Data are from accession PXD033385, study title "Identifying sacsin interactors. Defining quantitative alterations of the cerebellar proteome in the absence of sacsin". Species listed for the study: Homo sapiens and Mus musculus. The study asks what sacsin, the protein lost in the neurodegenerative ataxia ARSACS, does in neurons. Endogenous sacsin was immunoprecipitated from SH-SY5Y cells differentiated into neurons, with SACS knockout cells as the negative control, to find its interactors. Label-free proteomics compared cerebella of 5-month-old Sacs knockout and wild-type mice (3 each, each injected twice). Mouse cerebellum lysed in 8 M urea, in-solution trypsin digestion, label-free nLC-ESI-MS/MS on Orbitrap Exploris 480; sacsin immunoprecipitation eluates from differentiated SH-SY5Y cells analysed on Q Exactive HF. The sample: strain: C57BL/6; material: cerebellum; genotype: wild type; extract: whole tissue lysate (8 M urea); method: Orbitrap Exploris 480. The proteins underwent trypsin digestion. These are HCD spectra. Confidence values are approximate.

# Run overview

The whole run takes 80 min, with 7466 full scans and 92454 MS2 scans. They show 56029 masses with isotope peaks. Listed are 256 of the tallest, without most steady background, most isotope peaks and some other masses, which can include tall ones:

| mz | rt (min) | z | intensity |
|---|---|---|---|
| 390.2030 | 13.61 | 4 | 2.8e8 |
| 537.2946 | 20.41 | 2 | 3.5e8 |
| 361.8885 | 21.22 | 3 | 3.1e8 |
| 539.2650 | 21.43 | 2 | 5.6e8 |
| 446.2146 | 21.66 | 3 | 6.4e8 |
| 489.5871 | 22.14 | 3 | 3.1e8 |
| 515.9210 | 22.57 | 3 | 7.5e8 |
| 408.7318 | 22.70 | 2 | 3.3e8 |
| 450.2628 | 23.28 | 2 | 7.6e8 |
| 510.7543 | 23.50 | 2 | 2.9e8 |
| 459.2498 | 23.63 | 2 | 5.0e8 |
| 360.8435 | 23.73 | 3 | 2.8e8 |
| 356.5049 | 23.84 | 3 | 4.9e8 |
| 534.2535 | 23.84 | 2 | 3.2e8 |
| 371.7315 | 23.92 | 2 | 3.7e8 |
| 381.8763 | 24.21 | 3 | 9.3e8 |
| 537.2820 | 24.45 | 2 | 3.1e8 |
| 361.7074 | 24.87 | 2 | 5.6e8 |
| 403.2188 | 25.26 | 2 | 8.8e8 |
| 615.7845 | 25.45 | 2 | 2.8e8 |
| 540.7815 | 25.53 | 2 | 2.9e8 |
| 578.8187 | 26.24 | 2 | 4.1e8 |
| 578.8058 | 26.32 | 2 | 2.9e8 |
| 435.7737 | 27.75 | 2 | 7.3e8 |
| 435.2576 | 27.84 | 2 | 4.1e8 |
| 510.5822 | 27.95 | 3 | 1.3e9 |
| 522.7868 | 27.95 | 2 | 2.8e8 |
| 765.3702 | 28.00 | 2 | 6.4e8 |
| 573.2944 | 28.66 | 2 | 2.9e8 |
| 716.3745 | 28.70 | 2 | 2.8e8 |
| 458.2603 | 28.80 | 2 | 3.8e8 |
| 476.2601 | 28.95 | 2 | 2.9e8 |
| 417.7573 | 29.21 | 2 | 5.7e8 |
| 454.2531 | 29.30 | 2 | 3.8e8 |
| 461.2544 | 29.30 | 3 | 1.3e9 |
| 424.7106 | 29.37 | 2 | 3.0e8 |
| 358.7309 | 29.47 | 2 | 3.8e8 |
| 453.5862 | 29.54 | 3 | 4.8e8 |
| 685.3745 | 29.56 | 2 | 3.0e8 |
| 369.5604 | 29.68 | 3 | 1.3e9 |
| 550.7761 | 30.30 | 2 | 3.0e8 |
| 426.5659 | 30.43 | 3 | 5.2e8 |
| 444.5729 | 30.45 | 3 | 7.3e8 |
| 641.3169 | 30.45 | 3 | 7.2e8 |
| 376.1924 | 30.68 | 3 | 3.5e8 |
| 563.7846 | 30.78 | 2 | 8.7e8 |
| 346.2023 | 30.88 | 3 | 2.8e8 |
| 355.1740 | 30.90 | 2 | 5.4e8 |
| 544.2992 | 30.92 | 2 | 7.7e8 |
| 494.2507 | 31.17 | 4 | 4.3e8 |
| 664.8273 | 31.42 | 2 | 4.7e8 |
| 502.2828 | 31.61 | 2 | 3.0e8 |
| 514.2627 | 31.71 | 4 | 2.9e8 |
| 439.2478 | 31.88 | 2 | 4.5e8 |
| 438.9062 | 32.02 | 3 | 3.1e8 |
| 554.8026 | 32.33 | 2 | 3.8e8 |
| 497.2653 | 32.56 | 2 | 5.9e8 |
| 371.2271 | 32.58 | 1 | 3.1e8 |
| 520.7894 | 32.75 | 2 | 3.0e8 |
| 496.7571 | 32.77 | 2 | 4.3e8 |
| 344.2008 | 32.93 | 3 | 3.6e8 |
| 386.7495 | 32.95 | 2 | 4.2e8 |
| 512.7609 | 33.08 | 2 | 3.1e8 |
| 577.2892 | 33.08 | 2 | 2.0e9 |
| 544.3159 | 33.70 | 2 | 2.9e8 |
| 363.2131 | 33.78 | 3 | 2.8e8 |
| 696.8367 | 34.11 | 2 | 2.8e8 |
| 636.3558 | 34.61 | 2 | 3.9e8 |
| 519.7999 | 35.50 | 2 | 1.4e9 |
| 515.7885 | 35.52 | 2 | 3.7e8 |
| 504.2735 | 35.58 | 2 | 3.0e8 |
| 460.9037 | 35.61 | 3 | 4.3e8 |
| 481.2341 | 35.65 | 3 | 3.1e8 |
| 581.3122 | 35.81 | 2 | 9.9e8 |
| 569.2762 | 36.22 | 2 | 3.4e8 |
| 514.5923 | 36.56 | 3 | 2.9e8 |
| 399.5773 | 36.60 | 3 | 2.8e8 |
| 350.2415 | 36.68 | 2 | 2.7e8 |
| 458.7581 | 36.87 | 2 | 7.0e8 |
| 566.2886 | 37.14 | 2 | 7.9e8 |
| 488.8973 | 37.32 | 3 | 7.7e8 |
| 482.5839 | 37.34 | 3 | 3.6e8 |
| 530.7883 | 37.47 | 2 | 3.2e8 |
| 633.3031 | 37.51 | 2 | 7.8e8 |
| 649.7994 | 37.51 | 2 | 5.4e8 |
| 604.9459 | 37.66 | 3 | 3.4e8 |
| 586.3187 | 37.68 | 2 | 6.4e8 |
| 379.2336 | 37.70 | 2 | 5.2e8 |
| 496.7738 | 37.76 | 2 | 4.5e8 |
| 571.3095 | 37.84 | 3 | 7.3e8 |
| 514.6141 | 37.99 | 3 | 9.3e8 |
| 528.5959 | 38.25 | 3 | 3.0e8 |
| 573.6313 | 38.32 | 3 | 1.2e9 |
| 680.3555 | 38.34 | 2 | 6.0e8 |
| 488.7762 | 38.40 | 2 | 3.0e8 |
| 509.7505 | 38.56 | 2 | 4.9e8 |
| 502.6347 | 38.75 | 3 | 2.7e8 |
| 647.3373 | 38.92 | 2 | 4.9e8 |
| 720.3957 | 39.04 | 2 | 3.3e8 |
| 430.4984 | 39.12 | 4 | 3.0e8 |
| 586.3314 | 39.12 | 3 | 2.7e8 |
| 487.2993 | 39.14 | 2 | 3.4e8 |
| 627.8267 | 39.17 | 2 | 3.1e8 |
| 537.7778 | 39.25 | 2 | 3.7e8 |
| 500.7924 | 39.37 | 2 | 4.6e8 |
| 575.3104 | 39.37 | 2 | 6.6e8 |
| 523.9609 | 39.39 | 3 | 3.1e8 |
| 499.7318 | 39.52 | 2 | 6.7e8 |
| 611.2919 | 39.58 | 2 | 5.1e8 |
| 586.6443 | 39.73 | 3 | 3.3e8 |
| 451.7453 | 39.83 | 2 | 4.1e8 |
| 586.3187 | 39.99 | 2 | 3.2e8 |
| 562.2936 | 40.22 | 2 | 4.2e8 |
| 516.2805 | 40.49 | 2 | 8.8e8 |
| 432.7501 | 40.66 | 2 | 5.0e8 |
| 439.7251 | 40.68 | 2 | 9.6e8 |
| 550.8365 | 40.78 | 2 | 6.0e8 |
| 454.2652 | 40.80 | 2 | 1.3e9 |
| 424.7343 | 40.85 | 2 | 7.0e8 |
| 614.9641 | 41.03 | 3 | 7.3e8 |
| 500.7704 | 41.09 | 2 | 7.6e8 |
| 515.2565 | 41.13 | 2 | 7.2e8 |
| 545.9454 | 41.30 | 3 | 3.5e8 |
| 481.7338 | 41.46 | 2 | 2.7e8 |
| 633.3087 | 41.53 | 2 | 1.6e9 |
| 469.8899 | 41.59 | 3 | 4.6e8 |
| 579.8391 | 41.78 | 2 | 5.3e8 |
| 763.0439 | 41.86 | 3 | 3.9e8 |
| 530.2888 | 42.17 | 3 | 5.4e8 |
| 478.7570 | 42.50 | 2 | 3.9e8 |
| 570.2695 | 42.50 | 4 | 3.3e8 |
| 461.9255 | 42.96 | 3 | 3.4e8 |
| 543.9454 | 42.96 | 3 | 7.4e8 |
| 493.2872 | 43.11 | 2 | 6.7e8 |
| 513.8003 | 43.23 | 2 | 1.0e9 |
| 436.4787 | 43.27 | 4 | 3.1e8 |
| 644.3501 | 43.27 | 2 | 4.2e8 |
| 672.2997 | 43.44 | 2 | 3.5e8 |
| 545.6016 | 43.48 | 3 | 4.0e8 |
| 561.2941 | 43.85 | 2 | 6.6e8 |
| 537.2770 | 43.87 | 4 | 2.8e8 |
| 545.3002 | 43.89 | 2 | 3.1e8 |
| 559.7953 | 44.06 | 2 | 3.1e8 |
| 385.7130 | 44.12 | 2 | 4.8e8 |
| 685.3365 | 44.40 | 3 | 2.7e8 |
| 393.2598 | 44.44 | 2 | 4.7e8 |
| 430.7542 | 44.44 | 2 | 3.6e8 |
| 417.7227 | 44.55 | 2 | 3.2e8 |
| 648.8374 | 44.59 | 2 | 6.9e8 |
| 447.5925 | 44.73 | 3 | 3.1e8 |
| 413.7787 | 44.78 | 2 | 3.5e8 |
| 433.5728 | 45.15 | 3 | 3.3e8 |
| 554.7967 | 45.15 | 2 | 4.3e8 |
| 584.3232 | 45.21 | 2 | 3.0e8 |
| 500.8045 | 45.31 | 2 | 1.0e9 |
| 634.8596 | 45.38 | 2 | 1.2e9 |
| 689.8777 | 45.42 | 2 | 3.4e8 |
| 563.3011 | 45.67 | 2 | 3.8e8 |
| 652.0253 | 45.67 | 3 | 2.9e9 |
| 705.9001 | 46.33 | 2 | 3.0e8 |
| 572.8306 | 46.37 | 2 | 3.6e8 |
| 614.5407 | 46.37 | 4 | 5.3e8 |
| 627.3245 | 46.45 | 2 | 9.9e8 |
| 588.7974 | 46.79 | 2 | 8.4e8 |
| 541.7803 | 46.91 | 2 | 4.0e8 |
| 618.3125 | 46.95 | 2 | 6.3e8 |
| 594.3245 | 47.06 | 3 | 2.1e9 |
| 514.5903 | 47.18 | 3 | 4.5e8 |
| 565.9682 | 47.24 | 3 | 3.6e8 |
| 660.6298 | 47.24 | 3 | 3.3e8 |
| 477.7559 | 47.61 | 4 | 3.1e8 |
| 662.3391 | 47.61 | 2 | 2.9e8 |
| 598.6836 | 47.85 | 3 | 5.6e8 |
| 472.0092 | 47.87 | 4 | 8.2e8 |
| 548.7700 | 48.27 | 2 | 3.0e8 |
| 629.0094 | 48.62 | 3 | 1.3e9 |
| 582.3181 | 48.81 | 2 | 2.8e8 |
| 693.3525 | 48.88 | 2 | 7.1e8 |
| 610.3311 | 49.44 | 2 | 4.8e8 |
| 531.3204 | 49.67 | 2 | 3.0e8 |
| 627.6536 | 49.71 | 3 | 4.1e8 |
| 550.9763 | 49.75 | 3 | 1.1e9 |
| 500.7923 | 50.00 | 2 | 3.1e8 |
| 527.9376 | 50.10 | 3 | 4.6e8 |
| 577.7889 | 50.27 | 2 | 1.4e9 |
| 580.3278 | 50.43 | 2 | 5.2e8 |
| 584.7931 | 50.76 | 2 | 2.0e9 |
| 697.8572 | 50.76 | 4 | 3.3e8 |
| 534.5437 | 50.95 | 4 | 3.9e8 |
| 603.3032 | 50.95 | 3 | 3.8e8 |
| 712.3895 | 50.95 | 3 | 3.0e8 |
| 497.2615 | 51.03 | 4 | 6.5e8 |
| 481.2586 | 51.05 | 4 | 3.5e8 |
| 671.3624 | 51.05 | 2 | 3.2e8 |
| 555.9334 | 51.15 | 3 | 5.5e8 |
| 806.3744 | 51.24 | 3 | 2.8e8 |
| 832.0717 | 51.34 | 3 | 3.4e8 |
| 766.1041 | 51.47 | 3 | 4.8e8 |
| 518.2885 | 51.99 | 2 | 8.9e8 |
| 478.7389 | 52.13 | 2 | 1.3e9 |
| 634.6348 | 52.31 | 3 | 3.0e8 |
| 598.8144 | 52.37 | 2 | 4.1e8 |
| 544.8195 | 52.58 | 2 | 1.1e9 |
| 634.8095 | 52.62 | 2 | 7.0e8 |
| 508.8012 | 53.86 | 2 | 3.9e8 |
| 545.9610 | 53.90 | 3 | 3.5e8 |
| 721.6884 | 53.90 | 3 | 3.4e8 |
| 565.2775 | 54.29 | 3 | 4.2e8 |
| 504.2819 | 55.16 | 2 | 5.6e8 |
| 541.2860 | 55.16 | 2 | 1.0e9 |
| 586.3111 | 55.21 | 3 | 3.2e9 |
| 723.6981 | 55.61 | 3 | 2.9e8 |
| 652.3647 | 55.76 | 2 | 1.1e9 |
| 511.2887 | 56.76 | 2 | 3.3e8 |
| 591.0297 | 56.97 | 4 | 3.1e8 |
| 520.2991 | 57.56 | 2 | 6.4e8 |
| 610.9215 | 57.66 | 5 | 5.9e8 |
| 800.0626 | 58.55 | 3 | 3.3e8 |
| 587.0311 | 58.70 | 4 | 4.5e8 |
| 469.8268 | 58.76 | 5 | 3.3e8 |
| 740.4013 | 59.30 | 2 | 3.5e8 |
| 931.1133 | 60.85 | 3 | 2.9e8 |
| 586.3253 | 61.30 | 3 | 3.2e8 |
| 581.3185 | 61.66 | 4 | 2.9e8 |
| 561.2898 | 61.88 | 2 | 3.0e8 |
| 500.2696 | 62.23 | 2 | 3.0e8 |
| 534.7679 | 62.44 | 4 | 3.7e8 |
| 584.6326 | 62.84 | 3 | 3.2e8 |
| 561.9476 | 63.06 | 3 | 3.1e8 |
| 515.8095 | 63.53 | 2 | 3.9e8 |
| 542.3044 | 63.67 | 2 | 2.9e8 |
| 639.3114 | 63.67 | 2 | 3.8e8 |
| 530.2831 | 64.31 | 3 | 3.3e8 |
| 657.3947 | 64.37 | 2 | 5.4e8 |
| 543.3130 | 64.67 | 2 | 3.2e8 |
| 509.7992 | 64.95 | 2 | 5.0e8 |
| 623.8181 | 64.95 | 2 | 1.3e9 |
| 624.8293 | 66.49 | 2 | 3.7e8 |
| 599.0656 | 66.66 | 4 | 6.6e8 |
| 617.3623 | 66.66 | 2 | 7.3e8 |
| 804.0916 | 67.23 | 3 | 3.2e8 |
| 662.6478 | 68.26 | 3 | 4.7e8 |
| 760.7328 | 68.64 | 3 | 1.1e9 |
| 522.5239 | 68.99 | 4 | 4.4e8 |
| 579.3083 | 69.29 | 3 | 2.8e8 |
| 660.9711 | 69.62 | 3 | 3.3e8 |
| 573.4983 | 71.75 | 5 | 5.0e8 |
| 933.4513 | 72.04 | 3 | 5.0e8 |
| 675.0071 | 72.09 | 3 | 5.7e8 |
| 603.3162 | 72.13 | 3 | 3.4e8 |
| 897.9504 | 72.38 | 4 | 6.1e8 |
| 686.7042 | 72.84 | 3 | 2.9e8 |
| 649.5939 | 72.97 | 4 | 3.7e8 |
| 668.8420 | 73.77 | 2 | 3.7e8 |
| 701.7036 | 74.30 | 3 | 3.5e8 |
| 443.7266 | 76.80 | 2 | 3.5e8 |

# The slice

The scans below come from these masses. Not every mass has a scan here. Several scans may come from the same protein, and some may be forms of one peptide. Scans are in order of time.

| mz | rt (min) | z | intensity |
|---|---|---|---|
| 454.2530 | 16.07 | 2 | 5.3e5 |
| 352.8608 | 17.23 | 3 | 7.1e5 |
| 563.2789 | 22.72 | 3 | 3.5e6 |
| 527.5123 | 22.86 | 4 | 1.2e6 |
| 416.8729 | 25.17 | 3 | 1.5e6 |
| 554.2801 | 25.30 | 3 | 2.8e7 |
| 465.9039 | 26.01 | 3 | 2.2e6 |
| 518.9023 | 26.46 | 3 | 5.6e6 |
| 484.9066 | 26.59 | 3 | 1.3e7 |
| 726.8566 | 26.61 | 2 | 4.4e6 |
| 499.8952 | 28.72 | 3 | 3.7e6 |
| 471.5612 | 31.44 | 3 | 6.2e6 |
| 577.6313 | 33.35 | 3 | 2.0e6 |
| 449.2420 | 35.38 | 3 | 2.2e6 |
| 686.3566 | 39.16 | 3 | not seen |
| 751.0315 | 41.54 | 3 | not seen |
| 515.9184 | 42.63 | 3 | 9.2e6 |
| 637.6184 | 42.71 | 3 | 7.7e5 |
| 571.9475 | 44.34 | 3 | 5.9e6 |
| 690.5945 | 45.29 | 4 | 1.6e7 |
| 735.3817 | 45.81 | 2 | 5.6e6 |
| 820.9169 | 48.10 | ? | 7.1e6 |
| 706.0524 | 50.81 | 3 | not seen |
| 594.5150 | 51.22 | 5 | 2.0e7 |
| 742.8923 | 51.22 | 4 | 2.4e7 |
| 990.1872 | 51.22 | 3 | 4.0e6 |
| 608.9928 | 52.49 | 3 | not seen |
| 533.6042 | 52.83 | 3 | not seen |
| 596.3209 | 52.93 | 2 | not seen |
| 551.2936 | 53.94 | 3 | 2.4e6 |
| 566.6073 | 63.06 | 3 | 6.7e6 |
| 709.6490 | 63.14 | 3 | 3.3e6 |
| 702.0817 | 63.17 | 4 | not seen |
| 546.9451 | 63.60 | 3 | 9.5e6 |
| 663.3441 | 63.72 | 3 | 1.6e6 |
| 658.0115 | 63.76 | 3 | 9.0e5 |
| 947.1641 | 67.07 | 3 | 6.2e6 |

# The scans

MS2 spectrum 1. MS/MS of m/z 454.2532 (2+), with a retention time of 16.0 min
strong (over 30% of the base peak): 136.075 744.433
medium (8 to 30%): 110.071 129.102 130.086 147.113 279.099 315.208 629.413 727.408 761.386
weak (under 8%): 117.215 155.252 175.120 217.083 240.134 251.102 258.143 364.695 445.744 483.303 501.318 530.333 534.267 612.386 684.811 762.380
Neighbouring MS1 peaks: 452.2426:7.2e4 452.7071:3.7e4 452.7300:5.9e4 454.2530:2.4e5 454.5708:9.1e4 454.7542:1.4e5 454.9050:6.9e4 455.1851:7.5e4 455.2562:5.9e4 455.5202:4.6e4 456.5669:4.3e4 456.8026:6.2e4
Top hit: YDVRVQK
Reliability: 99%
Source protein: Synapsin-1 (Syn1, O88935)
Annotated peaks: 129.102: y1-H2O, 130.086: y1-NH3, 136.075: imm(Y), 147.113: y1, 251.102: a2, 258.143: y2-NH3, 279.099: b2, 315.208: y5 2+, 445.744: prec-NH3 2+, 483.303: VRVQ internal, 530.333: y4, 534.267: b4, 612.386: y5-NH3, 629.413: y5, 727.408: y6-NH3, 744.433: y6, 761.386: b6

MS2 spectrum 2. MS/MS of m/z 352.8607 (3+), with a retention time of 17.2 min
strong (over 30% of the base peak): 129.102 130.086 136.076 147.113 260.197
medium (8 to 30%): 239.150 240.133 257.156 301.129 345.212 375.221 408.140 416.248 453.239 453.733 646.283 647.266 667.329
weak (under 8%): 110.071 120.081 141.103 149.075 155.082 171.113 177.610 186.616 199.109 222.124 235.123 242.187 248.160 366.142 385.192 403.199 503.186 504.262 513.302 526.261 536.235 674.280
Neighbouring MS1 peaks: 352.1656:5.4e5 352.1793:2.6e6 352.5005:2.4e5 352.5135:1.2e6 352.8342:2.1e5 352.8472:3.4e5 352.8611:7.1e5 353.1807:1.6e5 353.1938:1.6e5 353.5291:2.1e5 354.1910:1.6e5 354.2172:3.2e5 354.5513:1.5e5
Top hit: QASISGPAPTK
Reliability: 60%
Other candidates: KQEPSAAPTK (prob. 35%)
More than one sequence is compatible with the scan.
Source protein: Synapsin-1 (Syn1, O88935), if the peptide is right
Annotated peaks under the best match: 129.102: y1-H2O, 130.086: y1-NH3, 147.113: y1, 248.160: y2, 257.156: y5 2+, 345.212: y3, 416.248: y4, 513.302: y5, 526.261: b6-H2O

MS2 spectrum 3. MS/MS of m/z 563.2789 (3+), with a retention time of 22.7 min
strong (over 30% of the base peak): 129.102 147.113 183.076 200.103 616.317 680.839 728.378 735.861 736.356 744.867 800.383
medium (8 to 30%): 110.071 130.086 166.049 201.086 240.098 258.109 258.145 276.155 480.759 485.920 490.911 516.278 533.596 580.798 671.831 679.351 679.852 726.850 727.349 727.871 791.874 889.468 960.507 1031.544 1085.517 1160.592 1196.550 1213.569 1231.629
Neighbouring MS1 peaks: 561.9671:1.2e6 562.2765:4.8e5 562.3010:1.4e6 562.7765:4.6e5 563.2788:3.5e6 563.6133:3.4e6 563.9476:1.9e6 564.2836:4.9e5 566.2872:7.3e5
Top hit: AQQEAEAAQRLSEEK
Reliability: 99%
Source protein: Tubulin-folding cofactor B (Tbcb, Q9D1E6)
Annotated peaks: 129.102: y1-H2O, 130.086: y1-NH3, 147.113: y1, 183.076: b2-NH3, 200.103: b2, 201.086: EA internal, 240.098: QE-H2O internal, 258.109: QE internal, 258.145: y2-H2O, 276.155: y2, 480.759: y8 2+, 516.278: y9 2+, 580.798: y10 2+, 616.317: y11 2+, 671.831: y12-H2O 2+, 680.839: y12 2+, 735.861: y13-H2O 2+, 736.356: y13-NH3 2+, 744.867: y13 2+, 800.383: y14-NH3 2+, 889.468: y7, 960.507: y8, 1031.544: y9, 1160.592: y10, 1231.629: y11

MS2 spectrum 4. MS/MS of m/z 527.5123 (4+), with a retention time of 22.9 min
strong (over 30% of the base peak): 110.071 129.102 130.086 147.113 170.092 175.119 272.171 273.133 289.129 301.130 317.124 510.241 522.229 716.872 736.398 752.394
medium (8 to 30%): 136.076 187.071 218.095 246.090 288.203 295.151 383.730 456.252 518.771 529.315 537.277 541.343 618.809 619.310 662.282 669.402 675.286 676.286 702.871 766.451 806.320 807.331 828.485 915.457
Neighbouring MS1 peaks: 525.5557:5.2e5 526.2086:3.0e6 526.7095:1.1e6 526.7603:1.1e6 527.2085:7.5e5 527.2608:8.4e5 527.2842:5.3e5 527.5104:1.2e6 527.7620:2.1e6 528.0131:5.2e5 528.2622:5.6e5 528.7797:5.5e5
Top hit: DASPGRGSHSQSSSPGALT(-h2o)LGR
Reliability: 35%
Source protein: Synapsin-1 (Syn1, O88935), if the peptide is right
Annotated peaks: 110.071: imm(H), 175.119: y1, 187.071: b2, 383.730: y8 2+, 541.343: y5, 662.282: b14-H2O 2+, 669.402: y7, 766.451: y8

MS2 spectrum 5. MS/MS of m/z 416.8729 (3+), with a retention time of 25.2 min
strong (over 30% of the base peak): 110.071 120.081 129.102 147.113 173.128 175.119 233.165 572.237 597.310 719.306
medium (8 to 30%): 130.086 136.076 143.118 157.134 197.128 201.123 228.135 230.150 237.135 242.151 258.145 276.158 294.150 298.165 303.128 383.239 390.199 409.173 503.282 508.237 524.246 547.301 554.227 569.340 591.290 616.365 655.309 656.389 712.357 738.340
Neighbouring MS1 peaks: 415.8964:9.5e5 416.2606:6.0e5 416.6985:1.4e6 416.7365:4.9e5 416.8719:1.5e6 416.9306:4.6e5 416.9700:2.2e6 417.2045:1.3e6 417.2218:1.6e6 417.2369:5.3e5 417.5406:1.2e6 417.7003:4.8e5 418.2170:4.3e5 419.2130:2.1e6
Top hit: unknown

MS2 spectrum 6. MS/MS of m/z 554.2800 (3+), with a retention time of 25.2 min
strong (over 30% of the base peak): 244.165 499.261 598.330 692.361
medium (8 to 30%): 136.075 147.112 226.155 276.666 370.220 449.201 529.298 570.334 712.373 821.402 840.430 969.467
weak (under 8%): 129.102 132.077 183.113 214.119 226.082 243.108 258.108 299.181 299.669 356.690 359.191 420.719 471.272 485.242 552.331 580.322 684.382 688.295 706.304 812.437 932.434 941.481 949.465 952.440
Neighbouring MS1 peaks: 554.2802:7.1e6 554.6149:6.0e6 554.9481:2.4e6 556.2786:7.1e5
Top hit: RAAAEVNQEYGLDPK
Reliability: 99%
Source protein: Fumarate hydratase, mitochondrial (Fh, P97807)
Annotated peaks: 129.102: y1-H2O, 136.075: imm(Y), 147.112: y1, 214.119: VN internal, 226.155: y2-H2O, 243.108: NQ internal, 244.165: y2, 258.108: QE internal, 299.181: b3, 299.669: b6 2+, 356.690: b7 2+, 359.191: y3, 370.220: b4, 420.719: b8 2+, 449.201: YGLD internal, 485.242: b9 2+, 499.261: b5, 529.298: y5, 570.334: a6, 580.322: b6-H2O, 598.330: b6, 684.382: a7, 692.361: y6, 712.373: b7, 812.437: a8, 821.402: y7, 840.430: b8, 932.434: y8-NH3, 941.481: a9, 949.465: y8, 952.440: b9-NH3, 969.467: b9

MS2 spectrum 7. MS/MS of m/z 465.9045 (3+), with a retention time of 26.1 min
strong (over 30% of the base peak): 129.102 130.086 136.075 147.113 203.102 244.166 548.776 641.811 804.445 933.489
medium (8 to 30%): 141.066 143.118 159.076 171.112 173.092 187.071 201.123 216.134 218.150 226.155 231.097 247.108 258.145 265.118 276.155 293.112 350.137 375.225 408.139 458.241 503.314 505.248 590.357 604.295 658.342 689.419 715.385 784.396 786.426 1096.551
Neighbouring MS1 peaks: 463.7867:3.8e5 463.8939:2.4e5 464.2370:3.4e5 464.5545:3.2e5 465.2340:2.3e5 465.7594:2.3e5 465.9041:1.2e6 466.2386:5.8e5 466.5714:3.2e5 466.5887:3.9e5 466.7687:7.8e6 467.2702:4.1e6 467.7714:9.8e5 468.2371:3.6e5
Top hit: LGEYEDVSKVEK
Reliability: 99%
Source protein: Tubulin-folding cofactor B (Tbcb, Q9D1E6)
Annotated peaks: 129.102: y1-H2O, 130.086: y1-NH3, 136.075: imm(Y), 143.118: a2, 147.113: y1, 159.076: GE-CO internal, 171.112: b2, 187.071: GE internal, 216.134: SK internal, 258.145: y2-H2O, 265.118: EY-CO internal, 276.155: y2, 293.112: EY internal, 350.137: GEY internal, 375.225: y3, 408.139: YED internal, 458.241: y8-H2O 2+, 503.314: y4, 548.776: y9 2+, 590.357: y5, 604.295: y10-H2O 2+, 641.811: y11 2+, 689.419: y6, 786.426: y7-H2O, 804.445: y7, 933.489: y8, 1096.551: y9

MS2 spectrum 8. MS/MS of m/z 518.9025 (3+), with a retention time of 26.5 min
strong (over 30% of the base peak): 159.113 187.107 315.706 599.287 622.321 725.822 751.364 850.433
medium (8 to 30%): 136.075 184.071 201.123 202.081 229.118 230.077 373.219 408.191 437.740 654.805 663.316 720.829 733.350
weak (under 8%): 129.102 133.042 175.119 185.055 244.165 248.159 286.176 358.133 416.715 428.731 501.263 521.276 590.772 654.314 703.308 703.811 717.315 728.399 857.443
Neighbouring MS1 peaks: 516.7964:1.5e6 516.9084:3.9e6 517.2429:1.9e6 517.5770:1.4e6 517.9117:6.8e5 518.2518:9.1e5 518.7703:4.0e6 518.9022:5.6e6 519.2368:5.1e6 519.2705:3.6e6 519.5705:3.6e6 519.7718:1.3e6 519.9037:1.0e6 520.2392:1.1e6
Top hit: NDQC(cam)YEDIRVSR
Reliability: 99%
Source protein: Coronin-1B (Coro1b, Q9WUM3)
Annotated peaks: 133.042: imm(C(cam)), 136.075: imm(Y), 175.119: y1, 202.081: a2, 230.077: b2, 315.706: y5 2+, 358.133: b3, 373.219: y6 2+, 428.731: y7-H2O 2+, 437.740: y7 2+, 590.772: y9-NH3 2+, 599.287: y9 2+, 654.314: y10-H2O 2+, 654.805: y10-NH3 2+, 663.316: y10 2+, 720.829: y11 2+, 728.399: y6-NH3, 857.443: y7-NH3
Probable co-eluting peptide: SVVETLC(cam)TK (2+, m/z 518.77): 187.107: b2, 248.159: y2, 286.176: b3, 408.191: y3, 521.276: y4, 622.321: y5, 751.364: y6, 850.433: y7

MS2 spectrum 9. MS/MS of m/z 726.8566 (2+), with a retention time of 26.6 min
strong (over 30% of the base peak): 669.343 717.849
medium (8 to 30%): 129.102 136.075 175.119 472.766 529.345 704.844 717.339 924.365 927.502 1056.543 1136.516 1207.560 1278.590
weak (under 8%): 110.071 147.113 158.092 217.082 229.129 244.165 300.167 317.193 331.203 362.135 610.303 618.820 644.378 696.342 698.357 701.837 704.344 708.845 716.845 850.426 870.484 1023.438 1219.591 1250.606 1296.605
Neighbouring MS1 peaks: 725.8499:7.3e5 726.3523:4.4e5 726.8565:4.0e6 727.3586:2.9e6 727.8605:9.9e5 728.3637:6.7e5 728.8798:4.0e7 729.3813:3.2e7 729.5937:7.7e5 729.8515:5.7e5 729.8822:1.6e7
Top hit: DTYEGSRDVLAAR
Reliability: 99%
Source protein: Reticulon-4 (Rtn4, Q99P72)
Annotated peaks: 136.075: imm(Y), 158.092: y1-NH3, 175.119: y1, 217.082: b2, 229.129: y2-NH3, 300.167: y3-NH3, 317.193: y3, 362.135: b3-H2O, 472.766: y9 2+, 529.345: y5, 610.303: y11-NH3 2+, 618.820: y11 2+, 644.378: y6, 669.343: y12 2+, 717.849: prec-H2O 2+, 870.484: y8-NH3, 924.365: b8, 927.502: y9-NH3, 1023.438: b9, 1056.543: y10-NH3, 1136.516: b10, 1207.560: b11, 1250.606: a12, 1278.590: b12

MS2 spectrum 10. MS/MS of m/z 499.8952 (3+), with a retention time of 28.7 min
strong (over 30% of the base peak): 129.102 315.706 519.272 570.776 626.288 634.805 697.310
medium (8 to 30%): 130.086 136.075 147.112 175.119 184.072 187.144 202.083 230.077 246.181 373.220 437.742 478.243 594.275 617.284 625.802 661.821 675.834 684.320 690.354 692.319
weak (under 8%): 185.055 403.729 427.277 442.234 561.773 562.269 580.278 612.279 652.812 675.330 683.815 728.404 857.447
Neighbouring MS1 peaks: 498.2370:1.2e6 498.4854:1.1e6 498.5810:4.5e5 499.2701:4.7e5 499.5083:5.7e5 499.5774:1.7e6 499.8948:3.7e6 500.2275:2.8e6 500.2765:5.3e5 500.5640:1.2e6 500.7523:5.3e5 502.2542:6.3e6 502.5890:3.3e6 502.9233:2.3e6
Compared with scan 8, the neutral mass is about 57.02 Da lighter. Recurring here: scan 8's b2, y1, y5 2+, y6 2+ and y7 2+. Shifted by that mass, divided by the ion's charge: scan 8's y9 2+ to 570.776, y10 2+ to 634.805, y11 2+ to 692.319.
Top hit: NDQCYEDIRVSR
Reliability: 99%
Source protein: Coronin-1B (Coro1b, Q9WUM3)
Annotated peaks: 136.075: imm(Y), 175.119: y1, 202.083: a2, 230.077: b2, 315.706: y5 2+, 373.220: y6 2+, 437.742: y7 2+, 519.272: y8 2+, 561.773: y9-H2O 2+, 562.269: y9-NH3 2+, 570.776: y9 2+, 625.802: y10-H2O 2+, 626.288: y10-NH3 2+, 634.805: y10 2+, 692.319: y11 2+, 728.404: y6-NH3, 857.447: y7-NH3

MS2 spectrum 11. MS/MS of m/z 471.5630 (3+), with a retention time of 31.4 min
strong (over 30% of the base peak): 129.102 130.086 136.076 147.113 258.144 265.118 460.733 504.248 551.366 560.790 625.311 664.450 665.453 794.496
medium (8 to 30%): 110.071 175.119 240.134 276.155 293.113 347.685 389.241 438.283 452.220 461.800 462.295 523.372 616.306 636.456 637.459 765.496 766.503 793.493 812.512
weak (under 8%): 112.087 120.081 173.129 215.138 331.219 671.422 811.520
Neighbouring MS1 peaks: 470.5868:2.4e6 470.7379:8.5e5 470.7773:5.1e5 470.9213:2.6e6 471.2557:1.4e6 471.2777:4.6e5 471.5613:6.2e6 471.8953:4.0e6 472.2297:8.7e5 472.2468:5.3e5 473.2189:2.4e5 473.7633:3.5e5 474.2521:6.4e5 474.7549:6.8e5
Top hit: YEISPEAYERR
Reliability: 99%
Source protein: Tubulin-folding cofactor B (Tbcb, Q9D1E6)
Annotated peaks: 112.087: imm(R-NH3), 136.076: imm(Y), 175.119: y1, 265.118: a2, 293.113: b2, 331.219: y2, 347.685: y5 2+, 452.220: y7-NH3 2+, 460.733: y7 2+, 504.248: y8 2+, 560.790: y9 2+, 616.306: y10-H2O 2+, 625.311: y10 2+
Probable co-eluting peptide: RLPALLEK (2+, m/z 470.30): 147.113: y1, 276.155: y2, 389.241: y3, 438.283: b4, 551.366: b5, 664.450: b6, 793.493: b7

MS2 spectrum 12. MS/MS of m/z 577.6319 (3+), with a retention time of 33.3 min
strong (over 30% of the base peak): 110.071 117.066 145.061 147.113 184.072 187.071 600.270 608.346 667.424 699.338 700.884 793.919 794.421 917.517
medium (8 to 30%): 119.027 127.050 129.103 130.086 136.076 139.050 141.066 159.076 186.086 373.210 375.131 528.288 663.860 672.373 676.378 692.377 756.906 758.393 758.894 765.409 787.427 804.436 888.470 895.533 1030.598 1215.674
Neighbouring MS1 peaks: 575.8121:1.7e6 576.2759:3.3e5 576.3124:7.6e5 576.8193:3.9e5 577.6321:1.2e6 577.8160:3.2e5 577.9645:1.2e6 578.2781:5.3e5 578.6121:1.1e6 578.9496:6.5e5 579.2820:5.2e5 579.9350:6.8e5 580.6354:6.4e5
Top hit: GSGEGQGQILQRFPEK
Reliability: 99%
Source protein: Myotubularin-related protein 5 (Sbf1, Q6ZPE2)
Annotated peaks: 117.066: a2, 127.050: b2-H2O, 129.103: y1-H2O, 130.086: y1-NH3, 145.061: b2, 147.113: y1, 159.076: GE-CO internal, 184.072: b3-H2O, 186.086: GQ internal, 187.071: GE internal, 373.210: y3, 608.346: y10 2+, 663.860: y11-NH3 2+, 672.373: y11 2+, 676.378: y5, 692.377: y12-NH3 2+, 700.884: y12 2+, 756.906: y13-NH3 2+, 765.409: y13 2+, 793.919: y14 2+, 794.421: y14 2+ isotope, 804.436: y6, 917.517: y7, 1030.598: y8, 1215.674: y10

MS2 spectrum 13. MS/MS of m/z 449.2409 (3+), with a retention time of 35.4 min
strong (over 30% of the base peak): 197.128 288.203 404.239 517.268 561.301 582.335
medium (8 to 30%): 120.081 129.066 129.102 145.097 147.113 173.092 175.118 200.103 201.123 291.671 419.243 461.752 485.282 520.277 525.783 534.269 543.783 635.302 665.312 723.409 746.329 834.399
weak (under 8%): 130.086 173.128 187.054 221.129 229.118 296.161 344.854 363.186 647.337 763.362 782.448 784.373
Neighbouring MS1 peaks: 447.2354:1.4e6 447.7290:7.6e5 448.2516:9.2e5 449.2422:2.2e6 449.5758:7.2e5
Top hit: unknown

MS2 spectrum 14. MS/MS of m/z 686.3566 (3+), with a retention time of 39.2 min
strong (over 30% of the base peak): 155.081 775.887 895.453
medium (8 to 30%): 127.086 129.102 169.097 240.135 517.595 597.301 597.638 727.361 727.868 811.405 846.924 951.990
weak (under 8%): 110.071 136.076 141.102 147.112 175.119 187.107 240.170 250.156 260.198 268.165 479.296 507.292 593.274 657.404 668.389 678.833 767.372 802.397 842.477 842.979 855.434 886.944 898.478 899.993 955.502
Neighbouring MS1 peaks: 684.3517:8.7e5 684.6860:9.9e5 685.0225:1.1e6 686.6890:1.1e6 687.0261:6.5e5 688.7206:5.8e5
Top hit: GPLPAAPPTAPERQPSWER
Reliability: 99%
Source protein: Reticulon-4 (Rtn4, Q99P72)
Annotated peaks: 127.086: a2, 141.102: PA-CO internal, 155.081: b2, 169.097: PA internal, 175.119: y1, 240.135: PAA internal, 240.170: a3, 250.156: b3-H2O, 268.165: b3, 479.296: a6, 507.292: b6, 597.301: y16 3+, 597.638: y16 3+ isotope, 678.833: y11 2+, 727.361: y12 2+, 727.868: y12 2+ isotope, 767.372: y13-NH3 2+, 775.887: y13 2+, 811.405: y14 2+, 846.924: y15 2+, 886.944: y16-NH3 2+, 895.453: y16 2+, 951.990: y17 2+

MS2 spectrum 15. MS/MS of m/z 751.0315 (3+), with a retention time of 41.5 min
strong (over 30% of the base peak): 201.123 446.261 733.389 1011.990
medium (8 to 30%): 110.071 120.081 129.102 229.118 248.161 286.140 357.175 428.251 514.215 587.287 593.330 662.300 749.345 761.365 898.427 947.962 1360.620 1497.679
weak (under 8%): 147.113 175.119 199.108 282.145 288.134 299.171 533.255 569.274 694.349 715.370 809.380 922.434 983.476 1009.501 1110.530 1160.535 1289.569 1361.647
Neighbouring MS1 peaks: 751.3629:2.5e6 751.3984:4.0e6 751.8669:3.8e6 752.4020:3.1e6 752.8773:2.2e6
Top hit: DLGAVAQVHAENGDIVEEEQK
Reliability: 99%
Source protein: Dihydropyrimidinase-related protein 4 (Dpysl4, O35098)
Annotated peaks: 110.071: imm(H), 129.102: y1-H2O, 147.113: y1, 201.123: a2, 229.118: b2, 286.140: b3, 299.171: VAQ internal, 357.175: b4, 533.255: y4, 662.300: y5, 749.345: y13 2+, 761.365: y6, 898.427: y16 2+, 947.962: y17 2+, 983.476: y18 2+, 1011.990: y19 2+, 1160.535: y10, 1289.569: y11, 1360.620: y12, 1497.679: y13

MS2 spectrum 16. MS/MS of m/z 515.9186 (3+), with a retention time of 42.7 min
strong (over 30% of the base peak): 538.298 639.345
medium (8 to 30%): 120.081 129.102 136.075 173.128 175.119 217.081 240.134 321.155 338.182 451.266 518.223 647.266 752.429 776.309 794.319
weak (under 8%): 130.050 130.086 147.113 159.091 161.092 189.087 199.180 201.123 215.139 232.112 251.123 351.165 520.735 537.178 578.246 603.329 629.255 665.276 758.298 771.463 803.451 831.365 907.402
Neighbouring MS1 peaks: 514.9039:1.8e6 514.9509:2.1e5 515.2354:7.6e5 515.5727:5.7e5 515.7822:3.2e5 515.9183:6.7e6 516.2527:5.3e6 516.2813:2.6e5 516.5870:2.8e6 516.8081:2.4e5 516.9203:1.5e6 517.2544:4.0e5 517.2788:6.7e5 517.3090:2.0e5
Top hit: EKYDEEITSLYR
Reliability: 99%
Source protein: Kinesin heavy chain isoform 5C (Kif5c, P28738)
Annotated peaks: 136.075: imm(Y), 161.092: TS-CO internal, 173.128: SL-CO internal, 175.119: y1, 189.087: TS internal, 201.123: SL internal, 215.139: IT internal, 240.134: b2-H2O, 321.155: y2-NH3, 338.182: y2, 451.266: y3, 518.223: b4-H2O, 538.298: y4, 639.345: y5, 647.266: b5-H2O, 665.276: b5, 752.429: y6, 776.309: b6-H2O, 794.319: b6, 907.402: b7

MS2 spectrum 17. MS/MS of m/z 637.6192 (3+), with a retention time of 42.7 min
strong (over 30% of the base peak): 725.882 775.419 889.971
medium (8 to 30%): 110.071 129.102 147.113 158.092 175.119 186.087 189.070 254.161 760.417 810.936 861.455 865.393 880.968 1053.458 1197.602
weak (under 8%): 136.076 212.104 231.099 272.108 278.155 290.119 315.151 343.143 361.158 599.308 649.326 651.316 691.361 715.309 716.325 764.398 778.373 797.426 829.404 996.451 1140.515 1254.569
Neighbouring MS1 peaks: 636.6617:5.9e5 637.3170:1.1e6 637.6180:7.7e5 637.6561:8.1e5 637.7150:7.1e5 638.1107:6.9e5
Top hit: NATELQNSGMSEEELMK
Reliability: 99%
Source protein: Peroxisomal biogenesis factor 19 (Pex19, Q8VCI5)
Annotated peaks: 129.102: y1-H2O, 147.113: y1, 158.092: a2, 186.087: b2, 278.155: y2, 649.326: y5, 778.373: y6, 865.393: y7, 996.451: y8, 1053.458: y9
Probable co-eluting peptide: MGTAVPRPPQDMGQLGVR (3+, m/z 637.33): 175.119: y1, 189.070: b2, 290.119: b3, 361.158: b4, 760.417: y7, 1197.602: y11

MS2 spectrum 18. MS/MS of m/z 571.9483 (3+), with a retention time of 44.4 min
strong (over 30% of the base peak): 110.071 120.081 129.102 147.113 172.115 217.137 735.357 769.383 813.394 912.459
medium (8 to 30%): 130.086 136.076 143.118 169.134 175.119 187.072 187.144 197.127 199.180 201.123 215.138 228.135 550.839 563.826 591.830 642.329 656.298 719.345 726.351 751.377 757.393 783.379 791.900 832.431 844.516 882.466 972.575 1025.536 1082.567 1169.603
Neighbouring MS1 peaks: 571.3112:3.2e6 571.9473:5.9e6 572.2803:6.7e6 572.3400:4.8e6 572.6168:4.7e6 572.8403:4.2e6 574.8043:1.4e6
Top hit: MIGENSGLVSYMREK
Reliability: 99%
Source protein: EPM2A-interacting protein 1 (Epm2aip1, Q8VEH5)
Annotated peaks: 129.102: y1-H2O, 130.086: y1-NH3, 136.076: imm(Y), 147.113: y1, 187.072: GE internal, 217.137: a2, 642.329: y11 2+, 726.351: y5, 735.357: y13 2+, 783.379: y14-NH3 2+, 791.900: y14 2+, 813.394: y6, 912.459: y7, 1025.536: y8, 1082.567: y9, 1169.603: y10
Probable co-eluting peptide: EARDPSLLINAC(cam)LNK (3+, m/z 571.97): 656.298: b6, 769.383: b7, 832.431: y7, 882.466: b8

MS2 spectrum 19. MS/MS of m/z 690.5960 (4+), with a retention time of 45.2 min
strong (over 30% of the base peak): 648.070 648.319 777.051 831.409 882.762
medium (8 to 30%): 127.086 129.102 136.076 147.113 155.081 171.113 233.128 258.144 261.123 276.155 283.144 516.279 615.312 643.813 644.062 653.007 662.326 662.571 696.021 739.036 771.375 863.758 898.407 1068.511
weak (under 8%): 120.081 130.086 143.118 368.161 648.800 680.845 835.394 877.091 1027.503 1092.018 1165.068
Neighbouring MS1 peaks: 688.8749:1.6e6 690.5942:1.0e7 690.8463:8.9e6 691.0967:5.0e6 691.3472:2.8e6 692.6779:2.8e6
Against scan 3, the neutral mass is about 1071.54 Da heavier. Shared peaks include scan 3's y1, y2 and y9 2+.
Top hit: LGPYNEELRAQQEAEAAQRLSEEK
Reliability: 99%
Source protein: Tubulin-folding cofactor B (Tbcb, Q9D1E6)
Annotated peaks: 127.086: GP-CO internal, 129.102: y1-H2O, 130.086: y1-NH3, 136.076: imm(Y), 143.118: a2, 147.113: y1, 155.081: GP internal, 171.113: b2, 233.128: PY-CO internal, 258.144: y2-H2O, 261.123: PY internal, 276.155: y2, 516.279: y9 2+, 615.312: y16 3+, 648.070: y22 4+, 648.319: y22 4+ isotope, 653.007: y17 3+, 662.326: y23 4+, 662.571: y23 4+ isotope, 696.021: y18 3+, 739.036: y19 3+, 777.051: y20 3+, 831.409: y21 3+, 863.758: y22 3+, 882.762: y23 3+, 1165.068: y20 2+

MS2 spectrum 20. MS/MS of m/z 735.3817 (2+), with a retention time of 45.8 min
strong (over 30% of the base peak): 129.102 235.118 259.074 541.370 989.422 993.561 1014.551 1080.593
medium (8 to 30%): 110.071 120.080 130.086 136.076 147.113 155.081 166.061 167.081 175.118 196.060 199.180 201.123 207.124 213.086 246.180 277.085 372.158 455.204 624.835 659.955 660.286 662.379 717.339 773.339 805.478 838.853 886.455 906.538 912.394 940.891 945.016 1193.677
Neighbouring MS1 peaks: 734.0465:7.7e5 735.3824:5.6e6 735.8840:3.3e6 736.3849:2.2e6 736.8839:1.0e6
Top hit: EM(ox)LSSTTYPVVVK
Reliability: 99%
Source protein: Synapsin-1 (Syn1, O88935)
Annotated peaks: 129.102: y1-H2O, 130.086: y1-NH3, 136.076: imm(Y), 147.113: y1, 213.086: b2-CH4SO, 246.180: y2, 259.074: b2-H2O, 277.085: b2, 372.158: b3-H2O, 541.370: y5, 805.478: y7, 993.561: y9, 1080.593: y10, 1193.677: y11

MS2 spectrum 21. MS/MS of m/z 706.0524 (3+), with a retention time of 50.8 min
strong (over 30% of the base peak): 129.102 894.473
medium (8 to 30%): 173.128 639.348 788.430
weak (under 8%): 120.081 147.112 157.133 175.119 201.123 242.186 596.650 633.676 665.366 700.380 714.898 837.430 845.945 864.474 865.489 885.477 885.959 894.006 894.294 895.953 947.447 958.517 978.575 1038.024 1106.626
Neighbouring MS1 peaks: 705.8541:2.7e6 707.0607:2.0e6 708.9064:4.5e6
Top hit: SLKPDFVLIRQHAFSMAR
Reliability: 90%
Source protein: Synapsin-1 (Syn1, O88935)
Annotated peaks: 120.081: imm(F), 173.128: a2, 175.119: y1, 201.123: b2, 242.186: LK internal, 596.650: y15 3+, 639.348: y16 3+, 665.366: y11 2+, 700.380: prec-NH3 3+, 714.898: y12 2+, 788.430: y13 2+, 837.430: y14-NH3 2+, 845.945: y14 2+, 885.959: y15-NH3 2+, 894.473: y15 2+, 947.447: y8, 958.517: y16 2+

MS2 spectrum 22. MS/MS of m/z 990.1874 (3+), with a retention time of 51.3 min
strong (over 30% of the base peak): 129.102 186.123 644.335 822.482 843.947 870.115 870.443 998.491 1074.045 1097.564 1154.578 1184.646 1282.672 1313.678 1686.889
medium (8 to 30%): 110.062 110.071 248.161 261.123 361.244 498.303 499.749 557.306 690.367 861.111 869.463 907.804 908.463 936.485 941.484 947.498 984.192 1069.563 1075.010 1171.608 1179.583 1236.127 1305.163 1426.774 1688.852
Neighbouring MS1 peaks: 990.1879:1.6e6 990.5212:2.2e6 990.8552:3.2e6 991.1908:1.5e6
Top hit: ERLSASPQEVGKPYLESFQPNLHITK
Reliability: 98%
Source protein: Reticulon-4 (Rtn4, Q99P72)
Annotated peaks: 110.071: imm(H), 129.102: y1-H2O, 186.123: GK internal, 248.161: y2, 261.123: PY internal, 361.244: y3, 498.303: y4, 499.749: b9 2+, 557.306: b5, 644.335: b6, 690.367: b13 2+, 822.482: y7, 843.947: y14 2+, 936.485: b17 2+, 984.192: prec-H2O 3+, 998.491: b9, 1069.563: a10, 1074.045: b19 2+, 1097.564: b10, 1154.578: b11, 1179.583: b21 2+, 1184.646: y10, 1236.127: b22 2+, 1282.672: b12, 1313.678: y11, 1426.774: y12, 1686.889: y14

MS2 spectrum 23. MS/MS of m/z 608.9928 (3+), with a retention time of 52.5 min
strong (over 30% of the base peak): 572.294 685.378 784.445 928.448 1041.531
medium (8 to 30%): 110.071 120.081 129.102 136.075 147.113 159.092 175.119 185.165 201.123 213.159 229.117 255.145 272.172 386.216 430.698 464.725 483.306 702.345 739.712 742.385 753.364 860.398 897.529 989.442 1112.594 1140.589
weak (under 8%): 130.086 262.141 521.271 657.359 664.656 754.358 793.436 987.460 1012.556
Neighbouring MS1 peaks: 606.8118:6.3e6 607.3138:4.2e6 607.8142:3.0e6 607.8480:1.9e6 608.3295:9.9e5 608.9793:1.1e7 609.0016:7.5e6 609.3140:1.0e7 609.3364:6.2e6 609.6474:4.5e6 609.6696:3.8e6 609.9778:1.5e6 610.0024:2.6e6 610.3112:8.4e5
Top hit: GRVAVGSDADLVIWNPR
Reliability: 99%
Source protein: Dihydropyrimidinase-related protein 4 (Dpysl4, O35098)
Annotated peaks: 159.092: imm(W), 175.119: y1, 185.165: LV-CO internal, 201.123: DL-CO internal, 213.159: LV internal, 229.117: DL internal, 255.145: y2-NH3, 272.172: y2, 386.216: y3, 464.725: b10 2+, 483.306: b5, 521.271: b11 2+, 572.294: y4, 685.378: y5, 742.385: b8, 784.445: y6, 897.529: y7, 928.448: b10, 1012.556: y8, 1041.531: b11

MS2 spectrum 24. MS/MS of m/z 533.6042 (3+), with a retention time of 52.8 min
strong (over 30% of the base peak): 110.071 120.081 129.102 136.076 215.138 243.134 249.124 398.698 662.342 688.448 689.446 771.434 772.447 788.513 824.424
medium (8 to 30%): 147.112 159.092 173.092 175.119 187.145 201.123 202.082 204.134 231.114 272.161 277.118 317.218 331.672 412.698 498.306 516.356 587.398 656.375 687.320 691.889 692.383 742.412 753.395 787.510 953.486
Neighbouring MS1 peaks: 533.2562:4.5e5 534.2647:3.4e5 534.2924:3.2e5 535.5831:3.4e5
Top hit: VYHVGMHIPGWFR
Reliability: 90%
Source protein: Membrane-associated phosphatidylinositol transfer protein 2 (Pitpnm2, Q6ZPQ6)
Annotated peaks: 110.071: imm(H), 120.081: imm(F), 136.076: imm(Y), 159.092: imm(W), 175.119: y1, 331.672: y5 2+, 412.698: b7 2+, 662.342: y5, 687.320: b6

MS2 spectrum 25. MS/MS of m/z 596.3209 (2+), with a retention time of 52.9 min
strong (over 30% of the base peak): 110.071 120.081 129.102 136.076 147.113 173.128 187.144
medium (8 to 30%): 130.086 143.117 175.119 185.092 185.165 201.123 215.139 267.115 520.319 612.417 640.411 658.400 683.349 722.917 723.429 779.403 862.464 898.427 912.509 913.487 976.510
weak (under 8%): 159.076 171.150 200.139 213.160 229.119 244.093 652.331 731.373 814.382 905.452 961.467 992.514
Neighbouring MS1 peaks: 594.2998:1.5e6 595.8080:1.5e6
Top hit: TLDNDIM(ox)LIK
Reliability: 50%
Source protein: Trypsin (P00761, Sus scrofa) (or a close relative), a common contaminant, if the peptide is right
Annotated peaks: 129.102: y1-H2O, 130.086: y1-NH3, 147.113: y1, 187.144: a2, 215.139: b2, 520.319: y4, 862.464: y7

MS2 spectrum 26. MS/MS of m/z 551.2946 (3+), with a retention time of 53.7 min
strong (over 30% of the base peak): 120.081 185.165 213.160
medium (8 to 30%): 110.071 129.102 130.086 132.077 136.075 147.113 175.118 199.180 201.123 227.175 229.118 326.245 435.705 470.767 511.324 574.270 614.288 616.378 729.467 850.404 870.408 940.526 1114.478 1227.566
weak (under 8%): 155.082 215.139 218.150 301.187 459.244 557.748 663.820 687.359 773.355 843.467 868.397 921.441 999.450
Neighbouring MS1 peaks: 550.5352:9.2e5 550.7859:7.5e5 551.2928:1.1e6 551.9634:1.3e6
Top hit: VLLVIDEPHTDW(ox)AK
Reliability: 50%
Other candidates: VLLVIDEPH(ox)TDWAK (prob. 20%)
The site of the modification is ambiguous.
Source protein: Synapsin-1 (Syn1, O88935), if the peptide is right
Annotated peaks under the best match: 110.071: imm(H), 129.102: y1-H2O, 130.086: y1-NH3, 147.113: y1, 185.165: a2, 199.180: LL-CO internal, 201.123: y2-NH3, 213.160: b2, 218.150: y2, 227.175: LL internal, 229.118: ID internal, 326.245: b3, 435.705: y7 2+, 557.748: y9 2+, 614.288: y10 2+, 663.820: y11 2+, 773.355: y6, 870.408: y7, 999.450: y8, 1114.478: y9, 1227.566: y10

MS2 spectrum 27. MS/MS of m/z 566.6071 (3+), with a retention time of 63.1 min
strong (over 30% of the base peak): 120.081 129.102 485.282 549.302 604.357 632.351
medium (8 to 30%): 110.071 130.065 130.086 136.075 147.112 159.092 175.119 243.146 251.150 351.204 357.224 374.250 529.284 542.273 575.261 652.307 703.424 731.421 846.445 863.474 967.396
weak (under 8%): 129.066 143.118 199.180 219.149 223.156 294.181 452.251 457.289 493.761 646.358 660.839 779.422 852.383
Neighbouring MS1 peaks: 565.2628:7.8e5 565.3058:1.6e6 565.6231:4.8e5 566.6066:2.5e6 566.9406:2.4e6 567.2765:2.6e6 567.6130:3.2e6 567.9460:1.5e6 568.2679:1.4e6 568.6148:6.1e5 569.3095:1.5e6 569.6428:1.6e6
Top hit: (ac)-ALPAGPAEAAC(cam)ALC(cam)QR
Reliability: 65%
Other candidates: MAEDEVEVYIPQFK (prob. 5%)
More than one sequence is compatible with the scan.
Source protein: E3 ubiquitin-protein ligase RNF187 (RNF187, Q5TA31, Homo sapiens), if the peptide is right
Annotated peaks under the best match: 175.119: y1, 452.251: b5, 549.302: b6, 575.261: y10 2+

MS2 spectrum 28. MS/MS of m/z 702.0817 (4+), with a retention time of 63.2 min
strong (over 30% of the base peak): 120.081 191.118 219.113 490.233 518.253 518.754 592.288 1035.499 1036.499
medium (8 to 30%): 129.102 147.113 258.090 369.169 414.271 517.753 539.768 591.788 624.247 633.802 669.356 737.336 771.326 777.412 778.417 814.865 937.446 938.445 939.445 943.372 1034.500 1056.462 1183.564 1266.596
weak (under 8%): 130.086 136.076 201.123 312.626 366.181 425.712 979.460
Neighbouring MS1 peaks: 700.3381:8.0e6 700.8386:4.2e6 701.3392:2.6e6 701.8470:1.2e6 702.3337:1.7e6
Top hit: none found

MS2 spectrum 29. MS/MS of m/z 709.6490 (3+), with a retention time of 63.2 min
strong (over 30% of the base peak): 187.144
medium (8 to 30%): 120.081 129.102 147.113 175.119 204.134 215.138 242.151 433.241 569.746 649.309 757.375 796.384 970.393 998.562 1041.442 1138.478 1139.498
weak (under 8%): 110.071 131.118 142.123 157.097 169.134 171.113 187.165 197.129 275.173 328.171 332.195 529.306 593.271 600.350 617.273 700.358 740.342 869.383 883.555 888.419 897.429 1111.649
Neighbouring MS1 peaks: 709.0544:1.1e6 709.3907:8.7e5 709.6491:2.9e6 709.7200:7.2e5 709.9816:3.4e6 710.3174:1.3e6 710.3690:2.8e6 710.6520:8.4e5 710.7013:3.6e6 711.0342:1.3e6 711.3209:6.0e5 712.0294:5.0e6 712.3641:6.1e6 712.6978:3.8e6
Top hit: LQMPVMGMTPADDFC(cam)QGTK
Reliability: 99%
Source protein: Dihydropyrimidinase-related protein 4 (Dpysl4, O35098)
Annotated peaks: 120.081: imm(F), 129.102: y1-H2O, 147.113: y1, 242.151: b2, 328.171: MPV internal, 433.241: y4, 569.746: y10 2+, 593.271: y5, 700.358: b6, 740.342: y6, 757.375: b7, 888.419: b8, 970.393: y8, 1041.442: y9, 1138.478: y10

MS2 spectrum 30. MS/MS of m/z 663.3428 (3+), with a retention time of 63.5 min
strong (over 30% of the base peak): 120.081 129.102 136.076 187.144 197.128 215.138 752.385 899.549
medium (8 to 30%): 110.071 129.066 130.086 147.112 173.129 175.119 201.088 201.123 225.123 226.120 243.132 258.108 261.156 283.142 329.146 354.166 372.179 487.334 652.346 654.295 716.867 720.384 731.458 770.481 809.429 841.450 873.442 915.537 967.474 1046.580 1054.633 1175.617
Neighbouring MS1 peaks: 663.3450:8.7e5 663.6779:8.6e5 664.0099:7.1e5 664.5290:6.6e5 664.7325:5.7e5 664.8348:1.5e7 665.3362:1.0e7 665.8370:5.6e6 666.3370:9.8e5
Top hit: EIEIAEQEM(ox)PALMALRK
Reliability: 95%
Source protein: Putative adenosylhomocysteinase 3 (Ahcyl2, Q68FL4)
Annotated peaks: 129.102: y1-H2O, 130.086: y1-NH3, 147.112: y1, 201.088: AE internal, 215.138: a2, 225.123: b2-H2O, 243.132: b2, 258.108: EQ internal, 329.146: AEQ internal, 354.166: b3-H2O, 372.179: b3, 487.334: y4, 652.346: y11 2+, 716.867: y12 2+, 720.384: y13-CH4SO 2+, 731.458: y6, 752.385: y13 2+, 841.450: y15-CH4SO 2+, 873.442: y15 2+, 899.549: y8, 1046.580: y9, 1175.617: y10

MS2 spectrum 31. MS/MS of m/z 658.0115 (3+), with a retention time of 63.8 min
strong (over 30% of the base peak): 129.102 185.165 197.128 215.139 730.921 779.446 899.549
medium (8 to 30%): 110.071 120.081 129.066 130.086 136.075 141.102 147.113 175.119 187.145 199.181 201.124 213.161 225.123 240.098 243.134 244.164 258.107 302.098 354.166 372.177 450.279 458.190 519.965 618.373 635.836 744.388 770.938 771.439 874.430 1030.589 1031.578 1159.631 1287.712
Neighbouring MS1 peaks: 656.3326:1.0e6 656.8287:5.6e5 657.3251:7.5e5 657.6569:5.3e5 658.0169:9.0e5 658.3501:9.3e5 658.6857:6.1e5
Compared with scan 30, the neutral mass is about 15.99 Da lighter. The peaks in common include scan 30's b2, b3, y1 and y8. Shifted by that mass, divided by the ion's charge: scan 30's y9 to 1030.589, y10 to 1159.631, y13 2+ to 744.388.
Top hit: EIEIAEQEMPALMALRK
Reliability: 99%
Source protein: Putative adenosylhomocysteinase 3 (Ahcyl2, Q68FL4)
Annotated peaks: 129.102: y1-H2O, 130.086: y1-NH3, 147.113: y1, 215.139: a2, 225.123: b2-H2O, 240.098: EQ-H2O internal, 243.134: b2, 258.107: EQ internal, 354.166: b3-H2O, 372.177: b3, 450.279: y8 2+, 458.190: AEQE internal, 618.373: y5, 635.836: y11-NH3 2+, 744.388: y13 2+, 899.549: y8, 1030.589: y9, 1159.631: y10

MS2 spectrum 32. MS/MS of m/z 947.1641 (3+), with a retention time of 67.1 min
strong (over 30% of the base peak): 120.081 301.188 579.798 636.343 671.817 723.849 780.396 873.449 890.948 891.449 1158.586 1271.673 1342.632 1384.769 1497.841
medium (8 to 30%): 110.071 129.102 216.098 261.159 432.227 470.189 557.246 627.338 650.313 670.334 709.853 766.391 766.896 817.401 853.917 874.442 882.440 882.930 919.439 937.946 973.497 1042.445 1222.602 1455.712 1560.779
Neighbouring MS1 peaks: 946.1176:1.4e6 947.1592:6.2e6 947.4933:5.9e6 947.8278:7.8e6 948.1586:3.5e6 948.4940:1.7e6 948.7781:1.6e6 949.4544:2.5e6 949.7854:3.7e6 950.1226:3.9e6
Top hit: FLGSGPRSGLGELILPENEPGSSIMPGK
Reliability: 90%
Source protein: Fumarate hydratase, mitochondrial (Fh, P97807)
Annotated peaks: 120.081: imm(F), 129.102: y1-H2O, 261.159: b2, 301.188: y3, 432.227: y4, 470.189: PENE internal, 579.798: b12 2+, 627.338: b13-H2O 2+, 636.343: b13 2+, 671.817: y13 2+, 873.449: y9, 1158.586: b12, 1271.673: b13, 1342.632: y13, 1384.769: b14, 1455.712: y14, 1497.841: b15

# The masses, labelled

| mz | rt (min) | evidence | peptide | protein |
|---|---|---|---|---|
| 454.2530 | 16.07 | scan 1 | YDVRVQK | Syn1 |
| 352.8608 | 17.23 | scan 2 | QASISGPAPTK (uncertain) | Syn1, if the peptide is right |
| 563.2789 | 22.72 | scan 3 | AQQEAEAAQRLSEEK | Tbcb |
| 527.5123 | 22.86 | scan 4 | DASPGRGSHSQSSSPGALT(-h2o)LGR (only a guess) | Syn1, if the peptide is right |
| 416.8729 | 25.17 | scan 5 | unknown | - |
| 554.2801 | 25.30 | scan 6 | RAAAEVNQEYGLDPK | Fh |
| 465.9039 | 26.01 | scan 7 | LGEYEDVSKVEK | Tbcb |
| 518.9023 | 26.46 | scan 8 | NDQC(cam)YEDIRVSR | Coro1b |
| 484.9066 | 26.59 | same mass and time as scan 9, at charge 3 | DTYEGSRDVLAAR | Rtn4 |
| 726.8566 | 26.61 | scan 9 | DTYEGSRDVLAAR | Rtn4 |
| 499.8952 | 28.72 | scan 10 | NDQCYEDIRVSR | Coro1b |
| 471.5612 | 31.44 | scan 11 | YEISPEAYERR | Tbcb |
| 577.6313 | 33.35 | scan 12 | GSGEGQGQILQRFPEK | Sbf1 |
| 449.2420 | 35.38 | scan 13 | unknown | - |
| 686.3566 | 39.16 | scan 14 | GPLPAAPPTAPERQPSWER | Rtn4 |
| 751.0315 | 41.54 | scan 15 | DLGAVAQVHAENGDIVEEEQK | Dpysl4 |
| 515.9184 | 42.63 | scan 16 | EKYDEEITSLYR | Kif5c |
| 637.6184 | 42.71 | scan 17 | NATELQNSGMSEEELMK | Pex19 |
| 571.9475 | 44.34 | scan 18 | MIGENSGLVSYMREK | Epm2aip1 |
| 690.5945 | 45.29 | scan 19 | LGPYNEELRAQQEAEAAQRLSEEK | Tbcb |
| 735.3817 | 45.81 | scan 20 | EM(ox)LSSTTYPVVVK | Syn1 |
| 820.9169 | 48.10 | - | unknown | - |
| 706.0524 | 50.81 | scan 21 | SLKPDFVLIRQHAFSMAR | Syn1 |
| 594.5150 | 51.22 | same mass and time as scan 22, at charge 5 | ERLSASPQEVGKPYLESFQPNLHITK | Rtn4 |
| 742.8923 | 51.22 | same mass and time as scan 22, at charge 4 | ERLSASPQEVGKPYLESFQPNLHITK | Rtn4 |
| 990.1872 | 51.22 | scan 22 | ERLSASPQEVGKPYLESFQPNLHITK | Rtn4 |
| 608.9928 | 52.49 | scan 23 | GRVAVGSDADLVIWNPR | Dpysl4 |
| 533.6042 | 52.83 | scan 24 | VYHVGMHIPGWFR | Pitpnm2 |
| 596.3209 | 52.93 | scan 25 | TLDNDIM(ox)LIK (uncertain) | Trypsin (P00761) of Sus scrofa (or a close relative), a contaminant, if the peptide is right |
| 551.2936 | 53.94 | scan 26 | VLLVIDEPHTDW(ox)AK (uncertain) | Syn1, if the peptide is right |
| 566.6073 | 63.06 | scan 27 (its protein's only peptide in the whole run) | (ac)-ALPAGPAEAAC(cam)ALC(cam)QR (uncertain) | RNF187, if the peptide is right (rests on one peptide) |
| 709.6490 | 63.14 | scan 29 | LQMPVMGMTPADDFC(cam)QGTK | Dpysl4 |
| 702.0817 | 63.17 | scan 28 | unknown | - |
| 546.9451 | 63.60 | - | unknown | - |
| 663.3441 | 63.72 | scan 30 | EIEIAEQEM(ox)PALMALRK | Ahcyl2 |
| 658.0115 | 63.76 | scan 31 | EIEIAEQEMPALMALRK | Ahcyl2 |
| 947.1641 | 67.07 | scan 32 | FLGSGPRSGLGELILPENEPGSSIMPGK | Fh |

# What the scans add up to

- Scans 1, 20 and 21: 3 peptides of Synapsin-1 (Syn1, O88935). These scans cover residues 177-194, 257-269 and 312-318 of its 706 residues. Scans 2, 4 and 26 may belong here too.
- Scans 3, 7, 11 and 19: 4 peptides of Tubulin-folding cofactor B (Tbcb, Q9D1E6). These scans cover residues 95-117 and 130-153 of its 244 residues.
- Scans 6 and 32: 2 peptides of Fumarate hydratase, mitochondrial (Fh, P97807). These scans cover residues 98-112 and 341-368 of its 507 residues.
- Scans 9, 14 and 22: 3 peptides of Reticulon-4 (Rtn4, Q99P72). These scans cover residues 90-108, 381-393 and 763-788 of its 1162 residues.
- Scans 15, 23 and 29: 3 peptides of Dihydropyrimidinase-related protein 4 (Dpysl4, O35098). These scans cover residues 76-94, 190-210 and 399-415 of its 572 residues.